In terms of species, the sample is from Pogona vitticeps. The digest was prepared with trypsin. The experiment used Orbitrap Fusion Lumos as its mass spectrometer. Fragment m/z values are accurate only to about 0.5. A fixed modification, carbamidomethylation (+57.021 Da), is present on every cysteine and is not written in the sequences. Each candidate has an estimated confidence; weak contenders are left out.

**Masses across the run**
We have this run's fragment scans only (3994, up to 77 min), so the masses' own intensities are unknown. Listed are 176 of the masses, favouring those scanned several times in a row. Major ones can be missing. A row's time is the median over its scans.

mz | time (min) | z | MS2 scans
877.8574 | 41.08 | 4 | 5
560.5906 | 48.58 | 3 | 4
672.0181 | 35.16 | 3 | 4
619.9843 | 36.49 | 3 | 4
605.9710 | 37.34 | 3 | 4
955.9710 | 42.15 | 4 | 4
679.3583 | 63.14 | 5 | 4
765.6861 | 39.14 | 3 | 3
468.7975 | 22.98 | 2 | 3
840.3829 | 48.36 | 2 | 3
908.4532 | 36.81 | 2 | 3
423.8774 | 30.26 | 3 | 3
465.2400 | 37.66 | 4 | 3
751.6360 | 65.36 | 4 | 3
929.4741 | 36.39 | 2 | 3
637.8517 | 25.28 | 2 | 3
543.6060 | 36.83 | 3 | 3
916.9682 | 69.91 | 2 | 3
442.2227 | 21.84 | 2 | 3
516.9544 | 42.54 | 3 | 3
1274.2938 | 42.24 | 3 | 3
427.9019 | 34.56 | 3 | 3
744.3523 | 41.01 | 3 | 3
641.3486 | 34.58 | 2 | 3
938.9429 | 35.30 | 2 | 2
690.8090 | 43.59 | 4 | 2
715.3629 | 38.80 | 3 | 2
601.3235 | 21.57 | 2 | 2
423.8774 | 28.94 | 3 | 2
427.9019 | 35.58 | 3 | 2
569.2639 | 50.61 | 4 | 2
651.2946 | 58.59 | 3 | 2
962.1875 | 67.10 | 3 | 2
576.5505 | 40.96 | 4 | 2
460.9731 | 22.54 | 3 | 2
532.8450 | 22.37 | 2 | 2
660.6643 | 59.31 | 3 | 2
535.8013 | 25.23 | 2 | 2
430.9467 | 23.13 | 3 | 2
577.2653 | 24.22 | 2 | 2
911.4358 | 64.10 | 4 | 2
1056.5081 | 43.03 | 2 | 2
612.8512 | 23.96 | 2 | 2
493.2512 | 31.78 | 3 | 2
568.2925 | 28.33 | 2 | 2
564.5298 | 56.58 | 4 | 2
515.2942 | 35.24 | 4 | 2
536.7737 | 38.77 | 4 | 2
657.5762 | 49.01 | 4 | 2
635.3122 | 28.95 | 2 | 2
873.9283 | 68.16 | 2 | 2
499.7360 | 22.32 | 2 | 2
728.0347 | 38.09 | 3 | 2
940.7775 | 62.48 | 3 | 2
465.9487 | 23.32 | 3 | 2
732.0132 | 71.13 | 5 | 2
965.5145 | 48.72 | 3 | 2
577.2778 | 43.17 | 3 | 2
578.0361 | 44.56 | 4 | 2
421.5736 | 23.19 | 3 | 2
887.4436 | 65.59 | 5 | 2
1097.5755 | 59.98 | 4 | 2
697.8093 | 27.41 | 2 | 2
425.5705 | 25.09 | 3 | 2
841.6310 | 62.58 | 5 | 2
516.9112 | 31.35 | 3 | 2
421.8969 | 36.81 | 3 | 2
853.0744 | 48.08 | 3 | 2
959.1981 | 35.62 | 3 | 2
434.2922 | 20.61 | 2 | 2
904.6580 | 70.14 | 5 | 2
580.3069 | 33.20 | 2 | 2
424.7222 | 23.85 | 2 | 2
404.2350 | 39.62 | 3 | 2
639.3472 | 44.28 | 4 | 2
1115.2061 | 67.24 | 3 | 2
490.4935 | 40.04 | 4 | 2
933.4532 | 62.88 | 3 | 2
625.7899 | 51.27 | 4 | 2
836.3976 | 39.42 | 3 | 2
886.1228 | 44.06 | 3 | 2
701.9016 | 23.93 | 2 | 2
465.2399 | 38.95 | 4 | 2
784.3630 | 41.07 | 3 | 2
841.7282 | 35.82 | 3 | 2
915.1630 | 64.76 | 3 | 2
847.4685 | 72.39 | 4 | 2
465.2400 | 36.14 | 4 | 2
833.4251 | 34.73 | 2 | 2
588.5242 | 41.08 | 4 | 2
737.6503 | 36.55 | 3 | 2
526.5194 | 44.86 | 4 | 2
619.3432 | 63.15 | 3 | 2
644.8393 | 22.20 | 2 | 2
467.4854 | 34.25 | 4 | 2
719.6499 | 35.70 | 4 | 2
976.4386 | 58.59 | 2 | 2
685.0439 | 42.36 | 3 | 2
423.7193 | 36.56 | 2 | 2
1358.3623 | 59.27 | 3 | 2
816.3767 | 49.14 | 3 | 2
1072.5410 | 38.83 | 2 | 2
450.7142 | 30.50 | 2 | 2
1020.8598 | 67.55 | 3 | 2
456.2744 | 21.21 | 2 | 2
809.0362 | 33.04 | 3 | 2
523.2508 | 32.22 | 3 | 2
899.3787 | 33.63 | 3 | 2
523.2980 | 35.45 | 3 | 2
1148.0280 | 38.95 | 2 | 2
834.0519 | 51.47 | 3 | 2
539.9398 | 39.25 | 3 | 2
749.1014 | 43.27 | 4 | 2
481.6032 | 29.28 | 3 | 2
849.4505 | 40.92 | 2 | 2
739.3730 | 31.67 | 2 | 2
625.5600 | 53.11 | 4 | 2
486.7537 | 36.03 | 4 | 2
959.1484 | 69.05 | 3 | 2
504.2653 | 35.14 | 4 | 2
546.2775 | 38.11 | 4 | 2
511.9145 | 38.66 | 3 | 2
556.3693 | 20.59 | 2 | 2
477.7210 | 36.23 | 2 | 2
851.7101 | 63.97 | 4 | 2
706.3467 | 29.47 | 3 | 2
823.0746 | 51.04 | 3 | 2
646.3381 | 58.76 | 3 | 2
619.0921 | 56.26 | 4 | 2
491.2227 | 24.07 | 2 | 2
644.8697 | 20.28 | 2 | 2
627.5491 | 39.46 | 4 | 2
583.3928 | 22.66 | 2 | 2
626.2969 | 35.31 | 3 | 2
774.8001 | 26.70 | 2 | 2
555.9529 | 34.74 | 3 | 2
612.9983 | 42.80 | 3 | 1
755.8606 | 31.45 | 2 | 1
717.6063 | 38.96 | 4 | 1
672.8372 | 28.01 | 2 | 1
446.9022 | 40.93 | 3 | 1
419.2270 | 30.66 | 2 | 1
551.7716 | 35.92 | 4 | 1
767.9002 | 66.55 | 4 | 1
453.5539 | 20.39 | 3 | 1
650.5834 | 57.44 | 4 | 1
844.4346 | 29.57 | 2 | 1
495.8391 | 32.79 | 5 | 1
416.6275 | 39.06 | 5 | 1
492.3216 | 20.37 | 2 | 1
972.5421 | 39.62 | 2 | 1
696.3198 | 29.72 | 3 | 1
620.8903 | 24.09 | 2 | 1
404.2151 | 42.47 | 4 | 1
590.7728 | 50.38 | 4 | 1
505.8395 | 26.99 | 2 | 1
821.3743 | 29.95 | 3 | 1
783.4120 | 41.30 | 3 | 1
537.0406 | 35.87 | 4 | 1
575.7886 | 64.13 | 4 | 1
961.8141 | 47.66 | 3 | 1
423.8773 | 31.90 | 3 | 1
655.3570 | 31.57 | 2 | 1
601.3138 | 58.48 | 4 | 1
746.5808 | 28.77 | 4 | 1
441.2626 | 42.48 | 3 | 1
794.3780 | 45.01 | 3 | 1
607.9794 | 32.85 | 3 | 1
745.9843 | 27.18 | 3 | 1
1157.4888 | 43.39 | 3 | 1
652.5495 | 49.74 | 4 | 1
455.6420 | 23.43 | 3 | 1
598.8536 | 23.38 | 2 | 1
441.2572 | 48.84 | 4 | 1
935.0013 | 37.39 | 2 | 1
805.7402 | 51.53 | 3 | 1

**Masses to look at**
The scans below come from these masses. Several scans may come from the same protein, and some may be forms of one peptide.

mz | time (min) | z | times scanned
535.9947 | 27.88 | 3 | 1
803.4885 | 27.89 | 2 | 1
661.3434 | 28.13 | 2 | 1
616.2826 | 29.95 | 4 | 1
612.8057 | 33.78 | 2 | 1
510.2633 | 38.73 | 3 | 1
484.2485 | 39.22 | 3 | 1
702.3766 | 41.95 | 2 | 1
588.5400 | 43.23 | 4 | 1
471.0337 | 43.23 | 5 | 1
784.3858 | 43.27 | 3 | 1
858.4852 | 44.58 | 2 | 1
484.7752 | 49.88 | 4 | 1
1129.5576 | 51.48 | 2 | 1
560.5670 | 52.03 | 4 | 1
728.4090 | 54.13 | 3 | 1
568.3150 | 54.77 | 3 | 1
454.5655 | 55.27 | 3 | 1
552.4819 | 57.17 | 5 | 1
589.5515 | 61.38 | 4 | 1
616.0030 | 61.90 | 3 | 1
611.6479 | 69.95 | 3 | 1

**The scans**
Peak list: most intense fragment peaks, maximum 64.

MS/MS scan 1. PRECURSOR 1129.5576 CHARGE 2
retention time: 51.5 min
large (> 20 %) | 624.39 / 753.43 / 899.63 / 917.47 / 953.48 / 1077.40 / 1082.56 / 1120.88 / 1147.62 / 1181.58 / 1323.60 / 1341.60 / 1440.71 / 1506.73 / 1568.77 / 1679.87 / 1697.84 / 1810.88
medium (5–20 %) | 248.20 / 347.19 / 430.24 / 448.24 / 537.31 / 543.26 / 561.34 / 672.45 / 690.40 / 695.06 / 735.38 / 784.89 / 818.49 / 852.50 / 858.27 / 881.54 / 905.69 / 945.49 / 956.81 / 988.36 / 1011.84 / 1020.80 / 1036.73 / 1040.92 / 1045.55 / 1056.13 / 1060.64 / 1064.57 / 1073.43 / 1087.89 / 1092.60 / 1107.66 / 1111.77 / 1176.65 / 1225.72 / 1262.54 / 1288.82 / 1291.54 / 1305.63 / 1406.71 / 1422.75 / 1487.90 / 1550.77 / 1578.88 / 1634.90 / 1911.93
Assigned peaks:
- y2, 248.20
- y5, 537.31
- y6, 624.39
- y7, 753.43
- y8, 852.50
- y9, 953.48
- y10, 1082.56
- y11, 1181.58
- y12, 1341.60
- y13, 1440.71
- y14, 1568.77
- y14²⁺, 784.89
- y15, 1697.84
- y16, 1810.88
- y17, 1911.93
- y18²⁺, 1020.80
- y19²⁺, 1056.13
- b3, 347.19
- b4, 448.24
- b5, 561.34
- b6, 690.40
- b7, 818.49
- b8, 917.47
- b10, 1176.65
- b11, 1305.63
- b12, 1406.71
- b14, 1634.90
- y7-H2O, 735.38
- y10-H2O, 1064.57
- y12-H2O, 1323.60
- y13-H2O, 1422.75
- y14-H2O, 1550.77
- y15-H2O, 1679.87
- b4-H2O, 430.24
- b5-H2O, 543.26
- b6-H2O, 672.45
- b8-H2O, 899.63
- b9-NH3, 1060.64
- prec-H2O²⁺, 1120.88
Possible sequences:
  FAQTLEKVCVETVESGTMTK: secure, 99%
Protein: Isocitrate dehydrogenase [NADP] (IDH2, A0ABM5EYM7)

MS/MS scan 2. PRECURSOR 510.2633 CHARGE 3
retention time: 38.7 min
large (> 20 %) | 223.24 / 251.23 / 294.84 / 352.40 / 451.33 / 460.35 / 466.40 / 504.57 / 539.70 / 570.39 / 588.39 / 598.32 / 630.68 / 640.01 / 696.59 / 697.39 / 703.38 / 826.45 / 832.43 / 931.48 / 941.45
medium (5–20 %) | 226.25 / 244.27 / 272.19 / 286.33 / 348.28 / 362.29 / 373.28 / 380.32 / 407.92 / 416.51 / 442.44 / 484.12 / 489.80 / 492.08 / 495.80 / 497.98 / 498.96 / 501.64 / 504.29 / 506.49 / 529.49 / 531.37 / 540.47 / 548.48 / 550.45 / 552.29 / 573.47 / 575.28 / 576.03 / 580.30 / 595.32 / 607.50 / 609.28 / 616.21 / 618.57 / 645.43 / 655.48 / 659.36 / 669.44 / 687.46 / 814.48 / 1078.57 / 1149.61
Assigned peaks:
- y2, 272.19
- y3, 373.28
- y4, 460.35
- y5, 588.39
- y5²⁺, 294.84
- y6, 703.38
- y6²⁺, 352.40
- y7, 832.43
- y8, 931.48
- y8²⁺, 466.40
- y9, 1078.57
- y9²⁺, 539.70
- y10, 1149.61
- y10²⁺, 575.28
- y11²⁺, 640.01
- y12²⁺, 696.59
- b2, 251.23
- b4, 451.33
- b4²⁺, 226.25
- b5, 598.32
- b7, 826.45
- b8, 941.45
- y7-H2O²⁺, 407.92
- y12-H2O²⁺, 687.46
- b3-H2O, 362.29
- b5-H2O, 580.30
- a2, 223.24
- b3 or b10-H2O³⁺, 380.32
- prec-H2O³⁺, 504.57
Possible sequences:
  HIEAFVEDKSTPR: secure, 99%
Protein: Angiotensinogen (AGT, A0ABM5FWP4)

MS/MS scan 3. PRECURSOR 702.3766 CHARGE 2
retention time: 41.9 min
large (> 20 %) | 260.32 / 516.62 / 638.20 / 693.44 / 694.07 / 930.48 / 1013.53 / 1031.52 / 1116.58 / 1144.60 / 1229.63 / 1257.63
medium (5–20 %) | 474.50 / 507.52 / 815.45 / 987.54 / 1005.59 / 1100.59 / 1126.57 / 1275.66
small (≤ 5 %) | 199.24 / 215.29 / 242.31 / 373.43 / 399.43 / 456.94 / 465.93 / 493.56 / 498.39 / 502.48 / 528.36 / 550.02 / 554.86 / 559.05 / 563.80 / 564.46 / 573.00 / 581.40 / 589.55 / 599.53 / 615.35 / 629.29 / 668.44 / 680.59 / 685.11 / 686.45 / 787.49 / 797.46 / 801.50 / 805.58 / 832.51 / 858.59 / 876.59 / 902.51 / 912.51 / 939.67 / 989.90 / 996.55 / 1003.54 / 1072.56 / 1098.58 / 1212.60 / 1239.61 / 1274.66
Assigned peaks:
- y2, 260.32
- y3, 373.43
- y4, 474.50
- y5, 589.55
- y7, 805.58
- y8, 876.59
- y9, 1005.59
- y11, 1274.66
- y11²⁺, 638.20
- b3, 399.43
- b4, 528.36
- b6, 686.45
- b7, 815.45
- b8, 930.48
- b9, 1031.52
- b9²⁺, 516.62
- b10, 1144.60
- b11, 1257.63
- y2-H2O, 242.31
- y8-H2O, 858.59
- y9-H2O, 987.54
- b6-H2O, 668.44
- b7-H2O, 797.46
- b8-H2O, 912.51
- b9-H2O, 1013.53
- b9-H2O²⁺, 507.52
- b10-H2O, 1126.57
- b11-H2O, 1239.61
- a2, 215.29
- a8, 902.51
- a9, 1003.54
- a10, 1116.58
- a11, 1229.63
- prec-H2O²⁺, 693.44
Possible sequences:
  ELREASEDTILK: probable, 90%
Protein: ATP synthase F(0) complex subunit e, mitochondrial (ATP5ME, A0A6J0SB83)

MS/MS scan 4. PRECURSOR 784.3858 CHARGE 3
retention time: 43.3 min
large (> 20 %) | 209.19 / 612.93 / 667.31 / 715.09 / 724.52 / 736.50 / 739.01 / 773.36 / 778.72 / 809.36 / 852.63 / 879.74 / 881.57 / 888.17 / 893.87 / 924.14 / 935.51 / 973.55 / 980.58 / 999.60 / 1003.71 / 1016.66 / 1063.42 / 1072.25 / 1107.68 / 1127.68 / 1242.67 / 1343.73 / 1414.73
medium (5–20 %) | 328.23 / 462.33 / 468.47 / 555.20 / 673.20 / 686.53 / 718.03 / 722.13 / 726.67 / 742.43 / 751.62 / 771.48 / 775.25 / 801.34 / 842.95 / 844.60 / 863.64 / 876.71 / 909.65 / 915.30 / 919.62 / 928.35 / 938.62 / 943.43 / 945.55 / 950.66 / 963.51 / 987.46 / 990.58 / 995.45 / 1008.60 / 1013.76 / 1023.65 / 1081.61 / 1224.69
Assigned peaks:
- y6, 667.31
- y8, 881.57
- y9, 980.58
- y10, 1127.68
- y11, 1242.67
- y12, 1343.73
- y13, 1414.73
- y18²⁺, 1003.71
- y19²⁺, 1072.25
- y19³⁺, 715.09
- y20²⁺, 1107.68
- y20³⁺, 739.01
- b2, 209.19
- b7, 809.36
- b9, 1008.60
- b12²⁺, 686.53
- b15²⁺, 842.95
- b17²⁺, 950.66
- y9-NH3, 963.51
- y15-H2O²⁺, 844.60
- b3-H2O, 328.23
- b9-H2O, 990.58
- b11²⁺ or y11-H2O²⁺, 612.93
- b11 or y11-H2O, 1224.69
- prec-H2O³⁺, 778.72
Possible sequences:
  HAHGDQYKATDFVVDKSGTFK: secure, 99%
Protein: Isocitrate dehydrogenase [NADP] (IDH2, A0ABM5EYM7)

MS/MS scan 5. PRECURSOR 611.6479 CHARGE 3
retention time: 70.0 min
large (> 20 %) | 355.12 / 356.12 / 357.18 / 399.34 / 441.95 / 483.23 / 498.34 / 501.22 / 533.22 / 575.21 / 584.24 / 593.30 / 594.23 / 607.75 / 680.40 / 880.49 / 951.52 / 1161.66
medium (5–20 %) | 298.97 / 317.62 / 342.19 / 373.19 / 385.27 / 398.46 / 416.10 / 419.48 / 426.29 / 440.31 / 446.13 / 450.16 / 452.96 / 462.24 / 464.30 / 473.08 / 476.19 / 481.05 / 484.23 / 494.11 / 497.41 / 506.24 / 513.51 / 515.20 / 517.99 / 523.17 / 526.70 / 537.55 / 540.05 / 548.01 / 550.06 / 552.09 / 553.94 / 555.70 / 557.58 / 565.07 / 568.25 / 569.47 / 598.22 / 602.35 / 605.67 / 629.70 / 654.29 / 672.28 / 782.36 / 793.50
Assigned peaks:
- y3, 462.24
- y4, 533.22
- y5, 680.40
- y6, 793.50
- y7, 880.49
- y8, 951.52
- y8²⁺, 476.19
- y10, 1161.66
- b7, 672.28
- b8²⁺, 385.27
- b9²⁺, 441.95
- b7-H2O, 654.29
- a4, 342.19
- prec-H2O³⁺, 605.67
Possible sequences:
  GNPTSTNPIASIFAWTR: probable, 90%
Protein: Isocitrate dehydrogenase [NADP] (IDH2, A0ABM5EYM7)

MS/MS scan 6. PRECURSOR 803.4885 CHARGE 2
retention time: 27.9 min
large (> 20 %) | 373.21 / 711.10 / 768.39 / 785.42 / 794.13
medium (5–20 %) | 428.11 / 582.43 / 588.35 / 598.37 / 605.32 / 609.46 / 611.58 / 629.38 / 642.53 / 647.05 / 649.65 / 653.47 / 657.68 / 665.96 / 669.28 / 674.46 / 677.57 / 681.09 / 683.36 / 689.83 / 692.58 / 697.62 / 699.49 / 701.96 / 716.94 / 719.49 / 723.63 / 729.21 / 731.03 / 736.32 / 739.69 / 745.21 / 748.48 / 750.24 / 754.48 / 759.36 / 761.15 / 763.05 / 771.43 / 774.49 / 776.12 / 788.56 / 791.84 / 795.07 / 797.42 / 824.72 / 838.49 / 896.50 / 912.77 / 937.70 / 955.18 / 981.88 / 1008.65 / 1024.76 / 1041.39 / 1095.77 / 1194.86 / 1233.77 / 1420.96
Assigned peaks:
- y3, 373.21
- y5, 598.37
- y6, 669.28
- y7, 768.39
- y8, 896.50
- y9, 1024.76
- y10, 1095.77
- y11, 1194.86
- y13, 1420.96
- y13²⁺, 711.10
- b6, 582.43
- b8, 838.49
- b9, 937.70
- b10, 1008.65
- b12, 1233.77
- b13²⁺, 665.96
- y12-H2O²⁺, 653.47
- b7-H2O, 692.58
Possible sequences:
  GKPEVAKKVAPKPEK: secure, 99%
Protein: High mobility group protein B1 (HMGB1, A0A6J0T6K3)

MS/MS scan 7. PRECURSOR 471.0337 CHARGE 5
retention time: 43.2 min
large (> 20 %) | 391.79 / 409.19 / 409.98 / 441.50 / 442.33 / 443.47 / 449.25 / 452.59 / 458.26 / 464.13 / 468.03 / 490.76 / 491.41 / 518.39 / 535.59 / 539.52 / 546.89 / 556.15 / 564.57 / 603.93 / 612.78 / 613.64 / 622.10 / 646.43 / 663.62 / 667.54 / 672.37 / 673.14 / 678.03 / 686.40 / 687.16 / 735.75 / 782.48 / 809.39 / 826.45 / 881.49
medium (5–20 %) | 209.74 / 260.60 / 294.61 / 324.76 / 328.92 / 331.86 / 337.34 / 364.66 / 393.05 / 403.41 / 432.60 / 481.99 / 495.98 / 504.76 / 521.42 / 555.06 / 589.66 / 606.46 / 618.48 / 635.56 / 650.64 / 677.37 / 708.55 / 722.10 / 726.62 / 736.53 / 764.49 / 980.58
Same neutral mass as scan 4, at another charge and at about the same time. The peaks in common include that scan's b7, b12²⁺, y6 and y8.
Assigned peaks:
- y4, 452.59
- y5, 539.52
- y6, 667.54
- y7, 782.48
- y8, 881.49
- y8²⁺, 441.50
- y10²⁺, 564.57
- y11²⁺, 622.10
- y12²⁺, 672.37
- b4, 403.41
- b5, 518.39
- b6, 646.43
- b7, 809.39
- b12²⁺, 686.40
- b12³⁺, 458.26
- y5-H2O, 521.42
- y7-H2O, 764.49
- b11-H2O²⁺, 603.93
- y17³⁺ or y6-NH3, 650.64
- y9 or a9, 980.58
Possible sequences:
  HAHGDQYKATDFVVDKSGTFK: secure, 99%
Protein: Isocitrate dehydrogenase [NADP] (IDH2, A0ABM5EYM7)

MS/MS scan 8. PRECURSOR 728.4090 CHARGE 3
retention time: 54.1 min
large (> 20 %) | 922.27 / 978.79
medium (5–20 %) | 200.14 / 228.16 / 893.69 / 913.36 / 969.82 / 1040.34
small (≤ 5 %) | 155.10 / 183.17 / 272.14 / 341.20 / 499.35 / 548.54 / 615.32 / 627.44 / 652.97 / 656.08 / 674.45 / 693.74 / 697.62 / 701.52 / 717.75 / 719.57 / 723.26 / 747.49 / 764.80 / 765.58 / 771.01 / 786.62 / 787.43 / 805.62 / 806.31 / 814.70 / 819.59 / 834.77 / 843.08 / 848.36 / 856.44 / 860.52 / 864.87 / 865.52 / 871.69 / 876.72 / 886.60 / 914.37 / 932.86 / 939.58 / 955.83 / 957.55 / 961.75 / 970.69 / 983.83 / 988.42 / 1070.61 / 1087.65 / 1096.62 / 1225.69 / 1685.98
Assigned peaks:
- y6, 787.43
- y7, 886.60
- y9, 1096.62
- y10, 1225.69
- y13²⁺, 814.70
- y15²⁺, 893.69
- y16²⁺, 922.27
- y17²⁺, 978.79
- y17³⁺, 652.97
- b2, 228.16
- b3, 341.20
- b10-NH3, 1070.61
- a2, 200.14
Possible sequences:
  NILGGTVFREPIVCKNIPR: secure, 99%
Protein: Isocitrate dehydrogenase [NADP] (IDH2, A0ABM5EYM7)

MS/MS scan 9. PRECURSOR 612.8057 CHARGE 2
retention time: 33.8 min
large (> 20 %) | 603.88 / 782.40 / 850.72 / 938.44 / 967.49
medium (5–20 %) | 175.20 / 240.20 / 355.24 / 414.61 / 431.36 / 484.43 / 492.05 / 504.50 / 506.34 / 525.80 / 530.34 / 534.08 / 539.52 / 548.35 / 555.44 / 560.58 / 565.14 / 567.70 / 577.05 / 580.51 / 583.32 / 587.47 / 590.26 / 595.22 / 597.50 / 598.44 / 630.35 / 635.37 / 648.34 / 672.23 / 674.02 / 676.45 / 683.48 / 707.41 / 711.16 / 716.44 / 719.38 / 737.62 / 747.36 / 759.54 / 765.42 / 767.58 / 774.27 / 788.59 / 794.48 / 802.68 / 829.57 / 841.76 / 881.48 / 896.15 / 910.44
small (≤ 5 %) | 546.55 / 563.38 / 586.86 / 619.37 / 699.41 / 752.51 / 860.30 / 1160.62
Assigned peaks:
- y1, 175.20
- y4, 506.34
- y5, 635.37
- y6, 782.40
- y7, 910.44
- y8, 967.49
- y8²⁺, 484.43
- y9²⁺, 548.35
- b5, 590.26
- b6, 719.38
- y6-NH3, 765.42
- b2-H2O, 240.20
- prec-H2O²⁺, 603.88
Possible sequences:
  EKGKFEEMAR: secure, 99%
Protein: High mobility group protein B1 (HMGB1, A0A6J0T6K3)

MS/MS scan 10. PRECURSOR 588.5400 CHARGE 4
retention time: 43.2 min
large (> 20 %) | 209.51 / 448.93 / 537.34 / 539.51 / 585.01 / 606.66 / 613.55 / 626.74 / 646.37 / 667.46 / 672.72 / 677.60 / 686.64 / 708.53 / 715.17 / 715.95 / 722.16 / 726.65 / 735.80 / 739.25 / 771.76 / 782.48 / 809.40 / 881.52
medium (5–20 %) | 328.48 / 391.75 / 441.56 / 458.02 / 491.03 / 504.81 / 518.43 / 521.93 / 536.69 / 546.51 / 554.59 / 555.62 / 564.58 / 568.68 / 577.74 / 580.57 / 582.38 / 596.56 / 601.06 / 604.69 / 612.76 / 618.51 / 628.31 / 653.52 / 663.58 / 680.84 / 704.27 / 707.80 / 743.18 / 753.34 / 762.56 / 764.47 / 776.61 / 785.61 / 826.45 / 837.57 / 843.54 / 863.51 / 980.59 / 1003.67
Same neutral mass as scan 7, at another charge and at about the same time. The peaks in common include scan 7's b12²⁺, y5, y6, y7, y8, y8²⁺, y10²⁺ and y12²⁺.
Assigned peaks:
- y5, 539.51
- y6, 667.46
- y7, 782.48
- y7²⁺, 391.75
- y8, 881.52
- y8²⁺, 441.56
- y9, 980.59
- y10²⁺, 564.58
- y12²⁺, 672.72
- y18²⁺, 1003.67
- y19³⁺, 715.17
- b6, 646.37
- b7, 809.40
- b9²⁺, 504.81
- b12²⁺, 686.64
- b14²⁺, 785.61
- y7-H2O, 764.47
- y8-H2O, 863.51
- b6-H2O, 628.31
- b10-H2O²⁺, 546.51
- b12-H2O²⁺, 677.60
- b14-H2O²⁺, 776.61
- y9²⁺ or b13³⁺, 491.03
- b13²⁺ or b20³⁺, 735.80
Possible sequences:
  HAHGDQYKATDFVVDKSGTFK: secure, 99%
Protein: Isocitrate dehydrogenase [NADP] (IDH2, A0ABM5EYM7)

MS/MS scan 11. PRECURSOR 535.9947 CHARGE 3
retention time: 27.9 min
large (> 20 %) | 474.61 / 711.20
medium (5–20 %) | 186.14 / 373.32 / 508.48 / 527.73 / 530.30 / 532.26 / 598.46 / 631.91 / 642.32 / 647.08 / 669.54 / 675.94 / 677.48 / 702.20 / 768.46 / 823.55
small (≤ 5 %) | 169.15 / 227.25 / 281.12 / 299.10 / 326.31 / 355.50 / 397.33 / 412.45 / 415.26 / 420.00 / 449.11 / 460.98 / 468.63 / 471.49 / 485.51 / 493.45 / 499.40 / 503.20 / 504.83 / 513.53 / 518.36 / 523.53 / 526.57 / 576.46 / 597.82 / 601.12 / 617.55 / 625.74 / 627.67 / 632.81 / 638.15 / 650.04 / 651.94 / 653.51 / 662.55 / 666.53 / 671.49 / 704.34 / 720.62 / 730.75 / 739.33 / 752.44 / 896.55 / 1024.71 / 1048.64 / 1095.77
The same neutral mass as scan 6, in a different charge state and at about the same time. Shared peaks include scan 6's y3, y5, y6, y7, y8, y9, y10 and y13²⁺.
Assigned peaks:
- y3, 373.32
- y5, 598.46
- y6, 669.54
- y7, 768.46
- y8, 896.55
- y8²⁺, 449.11
- y9, 1024.71
- y10, 1095.77
- y12²⁺, 662.55
- y13²⁺, 711.20
- y13³⁺, 474.61
- b2, 186.14
Possible sequences:
  GKPEVAKKVAPKPEK: secure, 99%
Protein: High mobility group protein B1 (HMGB1, A0A6J0T6K3)

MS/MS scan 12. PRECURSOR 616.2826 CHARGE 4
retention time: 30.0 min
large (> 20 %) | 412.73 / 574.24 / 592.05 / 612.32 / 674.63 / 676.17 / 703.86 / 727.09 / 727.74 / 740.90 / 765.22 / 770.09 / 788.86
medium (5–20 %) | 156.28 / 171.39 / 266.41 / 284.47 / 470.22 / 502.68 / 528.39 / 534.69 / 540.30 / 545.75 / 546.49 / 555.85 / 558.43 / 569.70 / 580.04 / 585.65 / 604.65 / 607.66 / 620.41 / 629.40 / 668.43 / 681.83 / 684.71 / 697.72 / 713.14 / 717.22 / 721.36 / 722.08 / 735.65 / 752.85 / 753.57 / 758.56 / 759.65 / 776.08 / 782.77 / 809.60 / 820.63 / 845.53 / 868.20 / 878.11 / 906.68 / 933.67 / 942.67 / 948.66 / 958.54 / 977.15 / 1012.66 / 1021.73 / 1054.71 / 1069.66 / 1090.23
Assigned peaks:
- y1, 156.28
- y4, 558.43
- y5, 629.40
- y10²⁺, 555.85
- y11²⁺, 620.41
- y12²⁺, 684.71
- y13²⁺, 752.85
- y13³⁺, 502.68
- y14²⁺, 809.60
- y15²⁺, 878.11
- y16²⁺, 942.67
- y17³⁺, 674.63
- y18²⁺, 1054.71
- b2, 171.39
- b8, 845.53
- b9, 958.54
- b15²⁺, 820.63
- b19²⁺, 1021.73
- b21³⁺, 770.09
- y16-H2O²⁺, 933.67
- b19-H2O²⁺, 1012.66
- b3 or y2, 284.47
- y19³⁺ or b20³⁺, 727.09
Possible sequences:
  VAIASHEHIHQEGDDGHAHHQH: secure, 99%
Protein: Protein S100 (LOC110088456, A0A6J0V0G1)

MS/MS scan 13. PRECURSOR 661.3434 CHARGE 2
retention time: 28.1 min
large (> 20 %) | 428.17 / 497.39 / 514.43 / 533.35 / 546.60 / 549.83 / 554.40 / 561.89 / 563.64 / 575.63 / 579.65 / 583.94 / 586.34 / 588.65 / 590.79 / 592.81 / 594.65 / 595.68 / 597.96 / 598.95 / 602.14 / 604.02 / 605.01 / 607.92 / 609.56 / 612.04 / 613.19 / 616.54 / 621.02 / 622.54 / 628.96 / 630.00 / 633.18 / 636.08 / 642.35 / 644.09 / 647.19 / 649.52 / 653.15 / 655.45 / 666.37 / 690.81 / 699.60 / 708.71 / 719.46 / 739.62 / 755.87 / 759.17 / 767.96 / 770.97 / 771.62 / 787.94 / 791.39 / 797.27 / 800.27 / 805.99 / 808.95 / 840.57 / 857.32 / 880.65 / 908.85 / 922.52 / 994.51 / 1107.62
Assigned peaks:
- y4, 533.35
- y6, 791.39
- y7, 922.52
- y9, 1107.62
- y9²⁺, 554.40
- y10²⁺, 605.01
- b5-NH3, 514.43
Possible sequences:
  ITGKMEETKER: probable, 95%
Protein: Protein FAM210A (FAM210A, A0A6J0TMJ1)

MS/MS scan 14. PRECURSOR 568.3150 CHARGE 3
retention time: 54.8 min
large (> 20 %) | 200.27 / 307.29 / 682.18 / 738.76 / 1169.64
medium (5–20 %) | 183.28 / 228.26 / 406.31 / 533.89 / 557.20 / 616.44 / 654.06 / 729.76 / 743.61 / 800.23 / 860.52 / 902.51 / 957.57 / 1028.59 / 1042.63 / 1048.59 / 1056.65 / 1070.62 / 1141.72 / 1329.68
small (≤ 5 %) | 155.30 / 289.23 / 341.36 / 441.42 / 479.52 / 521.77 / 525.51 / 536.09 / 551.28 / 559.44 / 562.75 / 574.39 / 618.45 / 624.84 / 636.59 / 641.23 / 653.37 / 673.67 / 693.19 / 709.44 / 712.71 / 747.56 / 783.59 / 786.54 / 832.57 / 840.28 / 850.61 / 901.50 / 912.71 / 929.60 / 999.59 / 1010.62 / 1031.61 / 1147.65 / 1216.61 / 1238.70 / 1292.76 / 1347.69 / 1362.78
Against scan 8, the neutral mass is about 480.28 Da lighter. Shared peaks include scan 8's b2 and b3. Moved by the same mass, divided by the ion's charge: that scan's y6 to 307.29 (y2 here), y7 to 406.31 (y3 here), y9 to 616.44 (y5 here), y13²⁺ to 574.39 (y9²⁺ here), y15²⁺ to 653.37 (y11²⁺ here).
Assigned peaks:
- y2, 307.29
- y3, 406.31
- y5, 616.44
- y7, 901.50
- y8, 1048.59
- y9, 1147.65
- y9²⁺, 574.39
- y10²⁺, 624.84
- y11²⁺, 653.37
- y12, 1362.78
- y12²⁺, 682.18
- y13²⁺, 738.76
- b2, 228.26
- b3, 341.36
- y2-H2O, 289.23
- y8-NH3, 1031.61
- b10-NH3, 1070.62
- a2, 200.27
Possible sequences:
  NILGGTVFREPIVCK: secure, 99%
Protein: Isocitrate dehydrogenase [NADP] (IDH2, A0ABM5EYM7)

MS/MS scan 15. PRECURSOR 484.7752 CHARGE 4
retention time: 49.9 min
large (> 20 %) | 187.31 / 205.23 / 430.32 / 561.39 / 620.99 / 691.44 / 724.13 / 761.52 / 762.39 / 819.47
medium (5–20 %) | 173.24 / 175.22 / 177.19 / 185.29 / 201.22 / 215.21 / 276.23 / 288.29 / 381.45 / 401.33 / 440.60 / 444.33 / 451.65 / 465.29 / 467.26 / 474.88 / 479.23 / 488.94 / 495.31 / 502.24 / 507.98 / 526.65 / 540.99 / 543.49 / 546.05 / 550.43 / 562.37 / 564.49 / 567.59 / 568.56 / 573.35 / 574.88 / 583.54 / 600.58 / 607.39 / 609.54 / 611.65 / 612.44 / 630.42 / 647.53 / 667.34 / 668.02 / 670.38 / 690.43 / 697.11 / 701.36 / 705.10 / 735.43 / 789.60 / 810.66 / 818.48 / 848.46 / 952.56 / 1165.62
Assigned peaks:
- y6, 630.42
- y10, 1165.62
- y10²⁺, 583.54
- y11²⁺, 647.53
- y12²⁺, 705.10
- y13²⁺, 761.52
- b2, 215.21
- b15³⁺, 564.49
- a3, 288.29
- y16³⁺ or y6-H2O, 612.44
Possible sequences:
  TLTVLDKPFYKPGETVK: probable, 90%
Protein: Alpha-2-macroglobulin-like protein 1 isoform X1 (LOC110069780, A0ABM5FQT1)

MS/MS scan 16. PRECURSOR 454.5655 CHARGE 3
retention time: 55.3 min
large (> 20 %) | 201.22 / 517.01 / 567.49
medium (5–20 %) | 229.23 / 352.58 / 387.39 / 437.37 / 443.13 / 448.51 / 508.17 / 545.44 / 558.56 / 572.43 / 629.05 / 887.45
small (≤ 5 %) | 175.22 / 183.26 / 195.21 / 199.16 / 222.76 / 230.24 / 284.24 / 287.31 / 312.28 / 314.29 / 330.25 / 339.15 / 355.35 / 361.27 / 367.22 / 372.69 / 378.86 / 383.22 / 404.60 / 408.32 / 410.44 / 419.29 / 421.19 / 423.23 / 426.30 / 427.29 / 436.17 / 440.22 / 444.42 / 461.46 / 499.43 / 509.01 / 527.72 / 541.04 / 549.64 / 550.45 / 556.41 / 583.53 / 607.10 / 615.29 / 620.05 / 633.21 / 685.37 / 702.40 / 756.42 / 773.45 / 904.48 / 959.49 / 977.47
Assigned peaks:
- y1, 175.22
- y3, 444.42
- y5, 702.40
- y6, 773.45
- y6²⁺, 387.39
- y7, 904.48
- y8²⁺, 517.01
- y9²⁺, 567.49
- b2, 229.23
- y4-NH3, 556.41
- a2, 201.22
Possible sequences:
  DLTQMAEELRR: secure, 99%
Protein: N-terminal amino-acid N(alpha)-acetyltransferase NatA (NAA10, A0A6J0TME6)

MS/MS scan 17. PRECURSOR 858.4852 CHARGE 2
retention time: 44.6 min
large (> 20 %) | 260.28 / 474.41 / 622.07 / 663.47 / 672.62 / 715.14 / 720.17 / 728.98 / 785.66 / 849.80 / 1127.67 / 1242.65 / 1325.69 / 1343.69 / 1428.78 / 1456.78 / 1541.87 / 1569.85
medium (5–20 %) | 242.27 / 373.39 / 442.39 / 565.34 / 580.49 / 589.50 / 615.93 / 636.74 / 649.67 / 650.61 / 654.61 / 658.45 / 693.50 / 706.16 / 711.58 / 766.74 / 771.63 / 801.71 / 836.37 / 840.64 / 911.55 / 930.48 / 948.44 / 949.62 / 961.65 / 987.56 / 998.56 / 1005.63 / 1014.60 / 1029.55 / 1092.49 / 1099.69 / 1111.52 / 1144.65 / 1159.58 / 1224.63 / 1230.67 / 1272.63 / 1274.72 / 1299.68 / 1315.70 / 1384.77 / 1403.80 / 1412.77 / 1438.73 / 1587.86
Relative to scan 3, the neutral mass is about 312.22 Da heavier. Shared peaks include scan 3's y2, y3, y4, y5, y9 and y11. Moved by the same mass: scan 3's b3 to 711.58 (b6 here), b4 to 840.64 (b7 here), b6 to 998.56 (b9 here), b7 to 1127.67 (b10 here), b8 to 1242.65 (b11 here).
Assigned peaks:
- y2, 260.28
- y3, 373.39
- y4, 474.41
- y5, 589.50
- y9, 1005.63
- y11, 1274.72
- y12, 1403.80
- y13²⁺, 766.74
- b4, 442.39
- b6, 711.58
- b7, 840.64
- b8, 911.55
- b9, 998.56
- b10, 1127.67
- b11, 1242.65
- b11²⁺, 622.07
- b12, 1343.69
- b12²⁺, 672.62
- b13, 1456.78
- b13²⁺, 728.98
- b14, 1569.85
- b14²⁺, 785.66
- y2-H2O, 242.27
- y9-H2O, 987.56
- y10-NH3, 1144.65
- b6-H2O, 693.50
- b11-H2O, 1224.63
- b12-H2O, 1325.69
- b13-H2O, 1438.73
- a10, 1099.69
- a12, 1315.70
- a14, 1541.87
- prec-H2O²⁺, 849.80
Possible sequences:
  IAKELREASEDTILK: probable, 90%
Protein: ATP synthase F(0) complex subunit e, mitochondrial (ATP5ME, A0A6J0SB83)

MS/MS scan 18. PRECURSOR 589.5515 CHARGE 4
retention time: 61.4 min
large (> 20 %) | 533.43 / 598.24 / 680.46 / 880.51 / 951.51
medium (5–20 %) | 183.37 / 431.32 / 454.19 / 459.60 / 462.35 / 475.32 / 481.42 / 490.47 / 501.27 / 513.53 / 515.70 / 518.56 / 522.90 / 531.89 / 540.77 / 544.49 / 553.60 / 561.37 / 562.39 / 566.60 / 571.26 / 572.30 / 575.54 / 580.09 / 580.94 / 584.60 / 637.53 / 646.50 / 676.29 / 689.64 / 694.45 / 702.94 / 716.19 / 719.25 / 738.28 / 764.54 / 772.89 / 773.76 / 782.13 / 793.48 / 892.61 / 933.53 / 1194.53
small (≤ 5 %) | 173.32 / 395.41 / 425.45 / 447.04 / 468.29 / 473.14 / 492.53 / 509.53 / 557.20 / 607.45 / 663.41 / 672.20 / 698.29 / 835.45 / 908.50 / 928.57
Against scan 5, the neutral mass is about 522.26 Da heavier. Shared peaks include that scan's y3, y4, y5, y6, y7 and y8. Shifted by that mass, divided by the ion's charge: that scan's b7 to 1194.53 (b11 here), b8²⁺ to 646.50 (b12²⁺ here), b9²⁺ to 702.94 (b13²⁺ here).
Assigned peaks:
- y3, 462.35
- y4, 533.43
- y5, 680.46
- y6, 793.48
- y7, 880.51
- y8, 951.51
- b5, 580.09
- b8, 892.61
- b9²⁺, 490.47
- b10²⁺, 540.77
- b11, 1194.53
- b11²⁺, 598.24
- b12²⁺, 646.50
- b12³⁺, 431.32
- b13²⁺, 702.94
- b15²⁺, 782.13
- y5-NH3, 663.41
- y8-H2O, 933.53
- b5-H2O, 562.39
- b6-H2O, 676.29
- b10-H2O²⁺, 531.89
- b5+i, 580.94
Possible sequences:
  EHQKGNPTSTNPIASIFAWTR: secure, 99%
Protein: Isocitrate dehydrogenase [NADP] (IDH2, A0ABM5EYM7)

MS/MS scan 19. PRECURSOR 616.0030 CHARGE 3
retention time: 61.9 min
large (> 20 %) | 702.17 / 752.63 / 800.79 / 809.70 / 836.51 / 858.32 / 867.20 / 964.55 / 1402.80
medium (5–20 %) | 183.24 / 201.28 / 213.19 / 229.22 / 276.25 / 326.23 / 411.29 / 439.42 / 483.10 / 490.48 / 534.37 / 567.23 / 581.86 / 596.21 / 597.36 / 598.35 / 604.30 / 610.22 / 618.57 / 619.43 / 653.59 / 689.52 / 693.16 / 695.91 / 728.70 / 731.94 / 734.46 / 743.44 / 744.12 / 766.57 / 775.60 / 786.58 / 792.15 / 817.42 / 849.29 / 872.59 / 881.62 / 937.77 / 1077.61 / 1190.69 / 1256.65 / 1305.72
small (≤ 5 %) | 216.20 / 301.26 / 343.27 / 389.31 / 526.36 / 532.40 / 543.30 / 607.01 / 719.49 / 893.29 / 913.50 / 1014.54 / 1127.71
Assigned peaks:
- y2, 276.25
- y3, 389.31
- y4, 490.48
- y6, 689.52
- y7, 836.51
- y8, 964.55
- y9, 1077.61
- y10, 1190.69
- y10²⁺, 596.21
- y11, 1305.72
- y11²⁺, 653.59
- y12, 1402.80
- y12²⁺, 702.17
- y13²⁺, 752.63
- y14²⁺, 809.70
- y15²⁺, 867.20
- b2, 229.22
- b3, 343.27
- y13-H2O²⁺, 743.44
- b3-NH3, 326.23
- y15-H2O²⁺ or y15-NH3²⁺, 858.32
Possible sequences:
  LDNTPDLIKFAQTLEK: secure, 99%
Protein: Isocitrate dehydrogenase [NADP] (IDH2, A0ABM5EYM7)

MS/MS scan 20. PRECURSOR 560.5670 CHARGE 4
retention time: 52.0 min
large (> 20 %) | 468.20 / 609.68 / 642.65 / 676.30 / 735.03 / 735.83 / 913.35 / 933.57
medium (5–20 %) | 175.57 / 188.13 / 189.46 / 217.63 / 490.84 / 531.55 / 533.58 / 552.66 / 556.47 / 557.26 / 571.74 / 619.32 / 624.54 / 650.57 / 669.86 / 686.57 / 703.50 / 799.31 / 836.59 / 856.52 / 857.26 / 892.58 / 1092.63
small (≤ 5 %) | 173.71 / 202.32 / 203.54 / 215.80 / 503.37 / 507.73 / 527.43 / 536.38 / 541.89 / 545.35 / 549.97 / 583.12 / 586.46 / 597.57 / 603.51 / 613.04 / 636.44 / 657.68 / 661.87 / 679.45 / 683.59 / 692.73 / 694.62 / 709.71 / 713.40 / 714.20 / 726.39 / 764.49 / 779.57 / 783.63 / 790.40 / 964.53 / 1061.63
Against scan 15, the neutral mass is about 303.17 Da heavier. Moved by the same mass, divided by the ion's charge: scan 15's y6 to 933.57 (y8 here), y10²⁺ to 735.03 (y12²⁺ here), y11²⁺ to 799.31 (y13²⁺ here), y12²⁺ to 856.52 (y14²⁺ here), y13²⁺ to 913.35 (y15²⁺ here).
Assigned peaks:
- y5, 650.57
- y6, 779.57
- y7, 836.59
- y8, 933.57
- y9, 1061.63
- y10²⁺, 613.04
- y11²⁺, 686.57
- y12²⁺, 735.03
- y13²⁺, 799.31
- y14²⁺, 856.52
- y15²⁺, 913.35
- prec-H2O⁴⁺, 556.47
Possible sequences:
  TLTVLDKPFYKPGETVKFR: secure, 99%
Protein: Alpha-2-macroglobulin-like protein 1 isoform X1 (LOC110069780, A0ABM5FQT1)

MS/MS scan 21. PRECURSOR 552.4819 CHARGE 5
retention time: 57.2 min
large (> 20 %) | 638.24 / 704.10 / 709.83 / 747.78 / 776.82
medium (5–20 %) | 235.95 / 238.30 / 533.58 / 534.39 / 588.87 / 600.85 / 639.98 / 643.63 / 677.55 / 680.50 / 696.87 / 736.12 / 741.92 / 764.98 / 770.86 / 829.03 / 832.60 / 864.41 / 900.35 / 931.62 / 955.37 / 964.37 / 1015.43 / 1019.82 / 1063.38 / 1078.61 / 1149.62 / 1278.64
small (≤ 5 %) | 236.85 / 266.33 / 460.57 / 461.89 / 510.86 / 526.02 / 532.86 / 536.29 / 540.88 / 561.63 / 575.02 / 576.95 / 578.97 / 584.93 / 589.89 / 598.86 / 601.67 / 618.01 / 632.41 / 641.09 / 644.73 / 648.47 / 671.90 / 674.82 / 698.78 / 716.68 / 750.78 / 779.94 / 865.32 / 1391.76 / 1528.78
Compared with scan 2, this peptide measures about 1229.61 Da heavier. Recurring here: scan 2's y8, y9, y10 and y11²⁺.
Assigned peaks:
- y8, 931.62
- y9, 1078.61
- y10, 1149.62
- y11, 1278.64
- y11²⁺, 639.98
- y12, 1391.76
- y13, 1528.78
- y13²⁺, 764.98
- y14²⁺, 829.03
- y16²⁺, 900.35
- y19²⁺, 1063.38
- y7 or b8, 832.60
- y17²⁺ or b18²⁺, 964.37
Possible sequences:
  AVDFSNPTQAAKHIEAFVEDKSTPR: secure, 99%
Protein: Angiotensinogen (AGT, A0ABM5FWP4)

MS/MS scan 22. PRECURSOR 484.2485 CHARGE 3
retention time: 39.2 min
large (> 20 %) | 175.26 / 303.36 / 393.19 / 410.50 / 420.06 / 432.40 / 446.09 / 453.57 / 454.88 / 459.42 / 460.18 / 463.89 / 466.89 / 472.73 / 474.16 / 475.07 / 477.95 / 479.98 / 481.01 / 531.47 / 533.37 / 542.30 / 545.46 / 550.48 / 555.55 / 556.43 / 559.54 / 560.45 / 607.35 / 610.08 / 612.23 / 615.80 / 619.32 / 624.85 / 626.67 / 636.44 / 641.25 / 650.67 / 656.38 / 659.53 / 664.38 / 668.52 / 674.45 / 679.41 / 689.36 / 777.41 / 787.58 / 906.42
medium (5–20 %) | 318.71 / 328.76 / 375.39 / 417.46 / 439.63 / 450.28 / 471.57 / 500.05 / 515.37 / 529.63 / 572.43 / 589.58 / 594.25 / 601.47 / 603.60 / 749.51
Assigned peaks: none made
Possible sequences: no reliable match

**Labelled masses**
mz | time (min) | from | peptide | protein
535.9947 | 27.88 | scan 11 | GKPEVAKKVAPKPEK | HMGB1
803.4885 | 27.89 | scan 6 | GKPEVAKKVAPKPEK | HMGB1
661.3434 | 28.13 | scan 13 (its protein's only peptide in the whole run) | ITGKMEETKER | FAM210A (rests on one peptide)
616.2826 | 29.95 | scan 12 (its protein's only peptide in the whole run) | VAIASHEHIHQEGDDGHAHHQH | Protein S100 (A0A6J0V0G1) (rests on one peptide)
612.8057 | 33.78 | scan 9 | EKGKFEEMAR | HMGB1
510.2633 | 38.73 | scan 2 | HIEAFVEDKSTPR | AGT
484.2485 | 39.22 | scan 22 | not assigned | -
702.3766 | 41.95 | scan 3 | ELREASEDTILK | ATP5ME
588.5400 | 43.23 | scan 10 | HAHGDQYKATDFVVDKSGTFK | IDH2
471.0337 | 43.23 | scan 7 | HAHGDQYKATDFVVDKSGTFK | IDH2
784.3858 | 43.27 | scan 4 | HAHGDQYKATDFVVDKSGTFK | IDH2
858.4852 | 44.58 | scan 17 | IAKELREASEDTILK | ATP5ME
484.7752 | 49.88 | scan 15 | TLTVLDKPFYKPGETVK | Alpha-2-macroglobulin-like protein 1 isoform X1 (A0ABM5FQT1)
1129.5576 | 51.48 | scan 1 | FAQTLEKVCVETVESGTMTK | IDH2
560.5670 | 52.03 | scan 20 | TLTVLDKPFYKPGETVKFR | Alpha-2-macroglobulin-like protein 1 isoform X1 (A0ABM5FQT1)
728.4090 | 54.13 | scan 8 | NILGGTVFREPIVCKNIPR | IDH2
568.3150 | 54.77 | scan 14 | NILGGTVFREPIVCK | IDH2
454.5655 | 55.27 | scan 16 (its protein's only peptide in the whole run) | DLTQMAEELRR | NAA10 (rests on one peptide)
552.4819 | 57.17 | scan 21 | AVDFSNPTQAAKHIEAFVEDKSTPR | AGT
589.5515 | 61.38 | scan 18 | EHQKGNPTSTNPIASIFAWTR | IDH2
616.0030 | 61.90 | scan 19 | LDNTPDLIKFAQTLEK | IDH2
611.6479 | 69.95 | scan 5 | GNPTSTNPIASIFAWTR | IDH2

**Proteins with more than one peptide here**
- Scans 1, 4, 5, 7, 8, 10, 14, 18 and 19: 7 peptides of Isocitrate dehydrogenase [NADP] (IDH2, A0ABM5EYM7). These scans cover residues 139-157, 171-191, 355-375 and 383-411 of its 450 residues.
- Scans 2 and 21: 2 peptides of Angiotensinogen (AGT, A0ABM5FWP4). These scans cover residues 209-233 of its 454 residues.
- Scans 3 and 17: 2 peptides of ATP synthase F(0) complex subunit e, mitochondrial (ATP5ME, A0A6J0SB83). These scans cover residues 71-85 of its 85 residues.
- Scans 6, 9 and 11: 2 peptides of High mobility group protein B1 (HMGB1, A0A6J0T6K3). These scans cover residues 56-65 and 166-180 of its 214 residues.
- Scans 15 and 20: 2 peptides of Alpha-2-macroglobulin-like protein 1 isoform X1 (LOC110069780, A0ABM5FQT1). These scans cover residues 133-151 of its 1458 residues.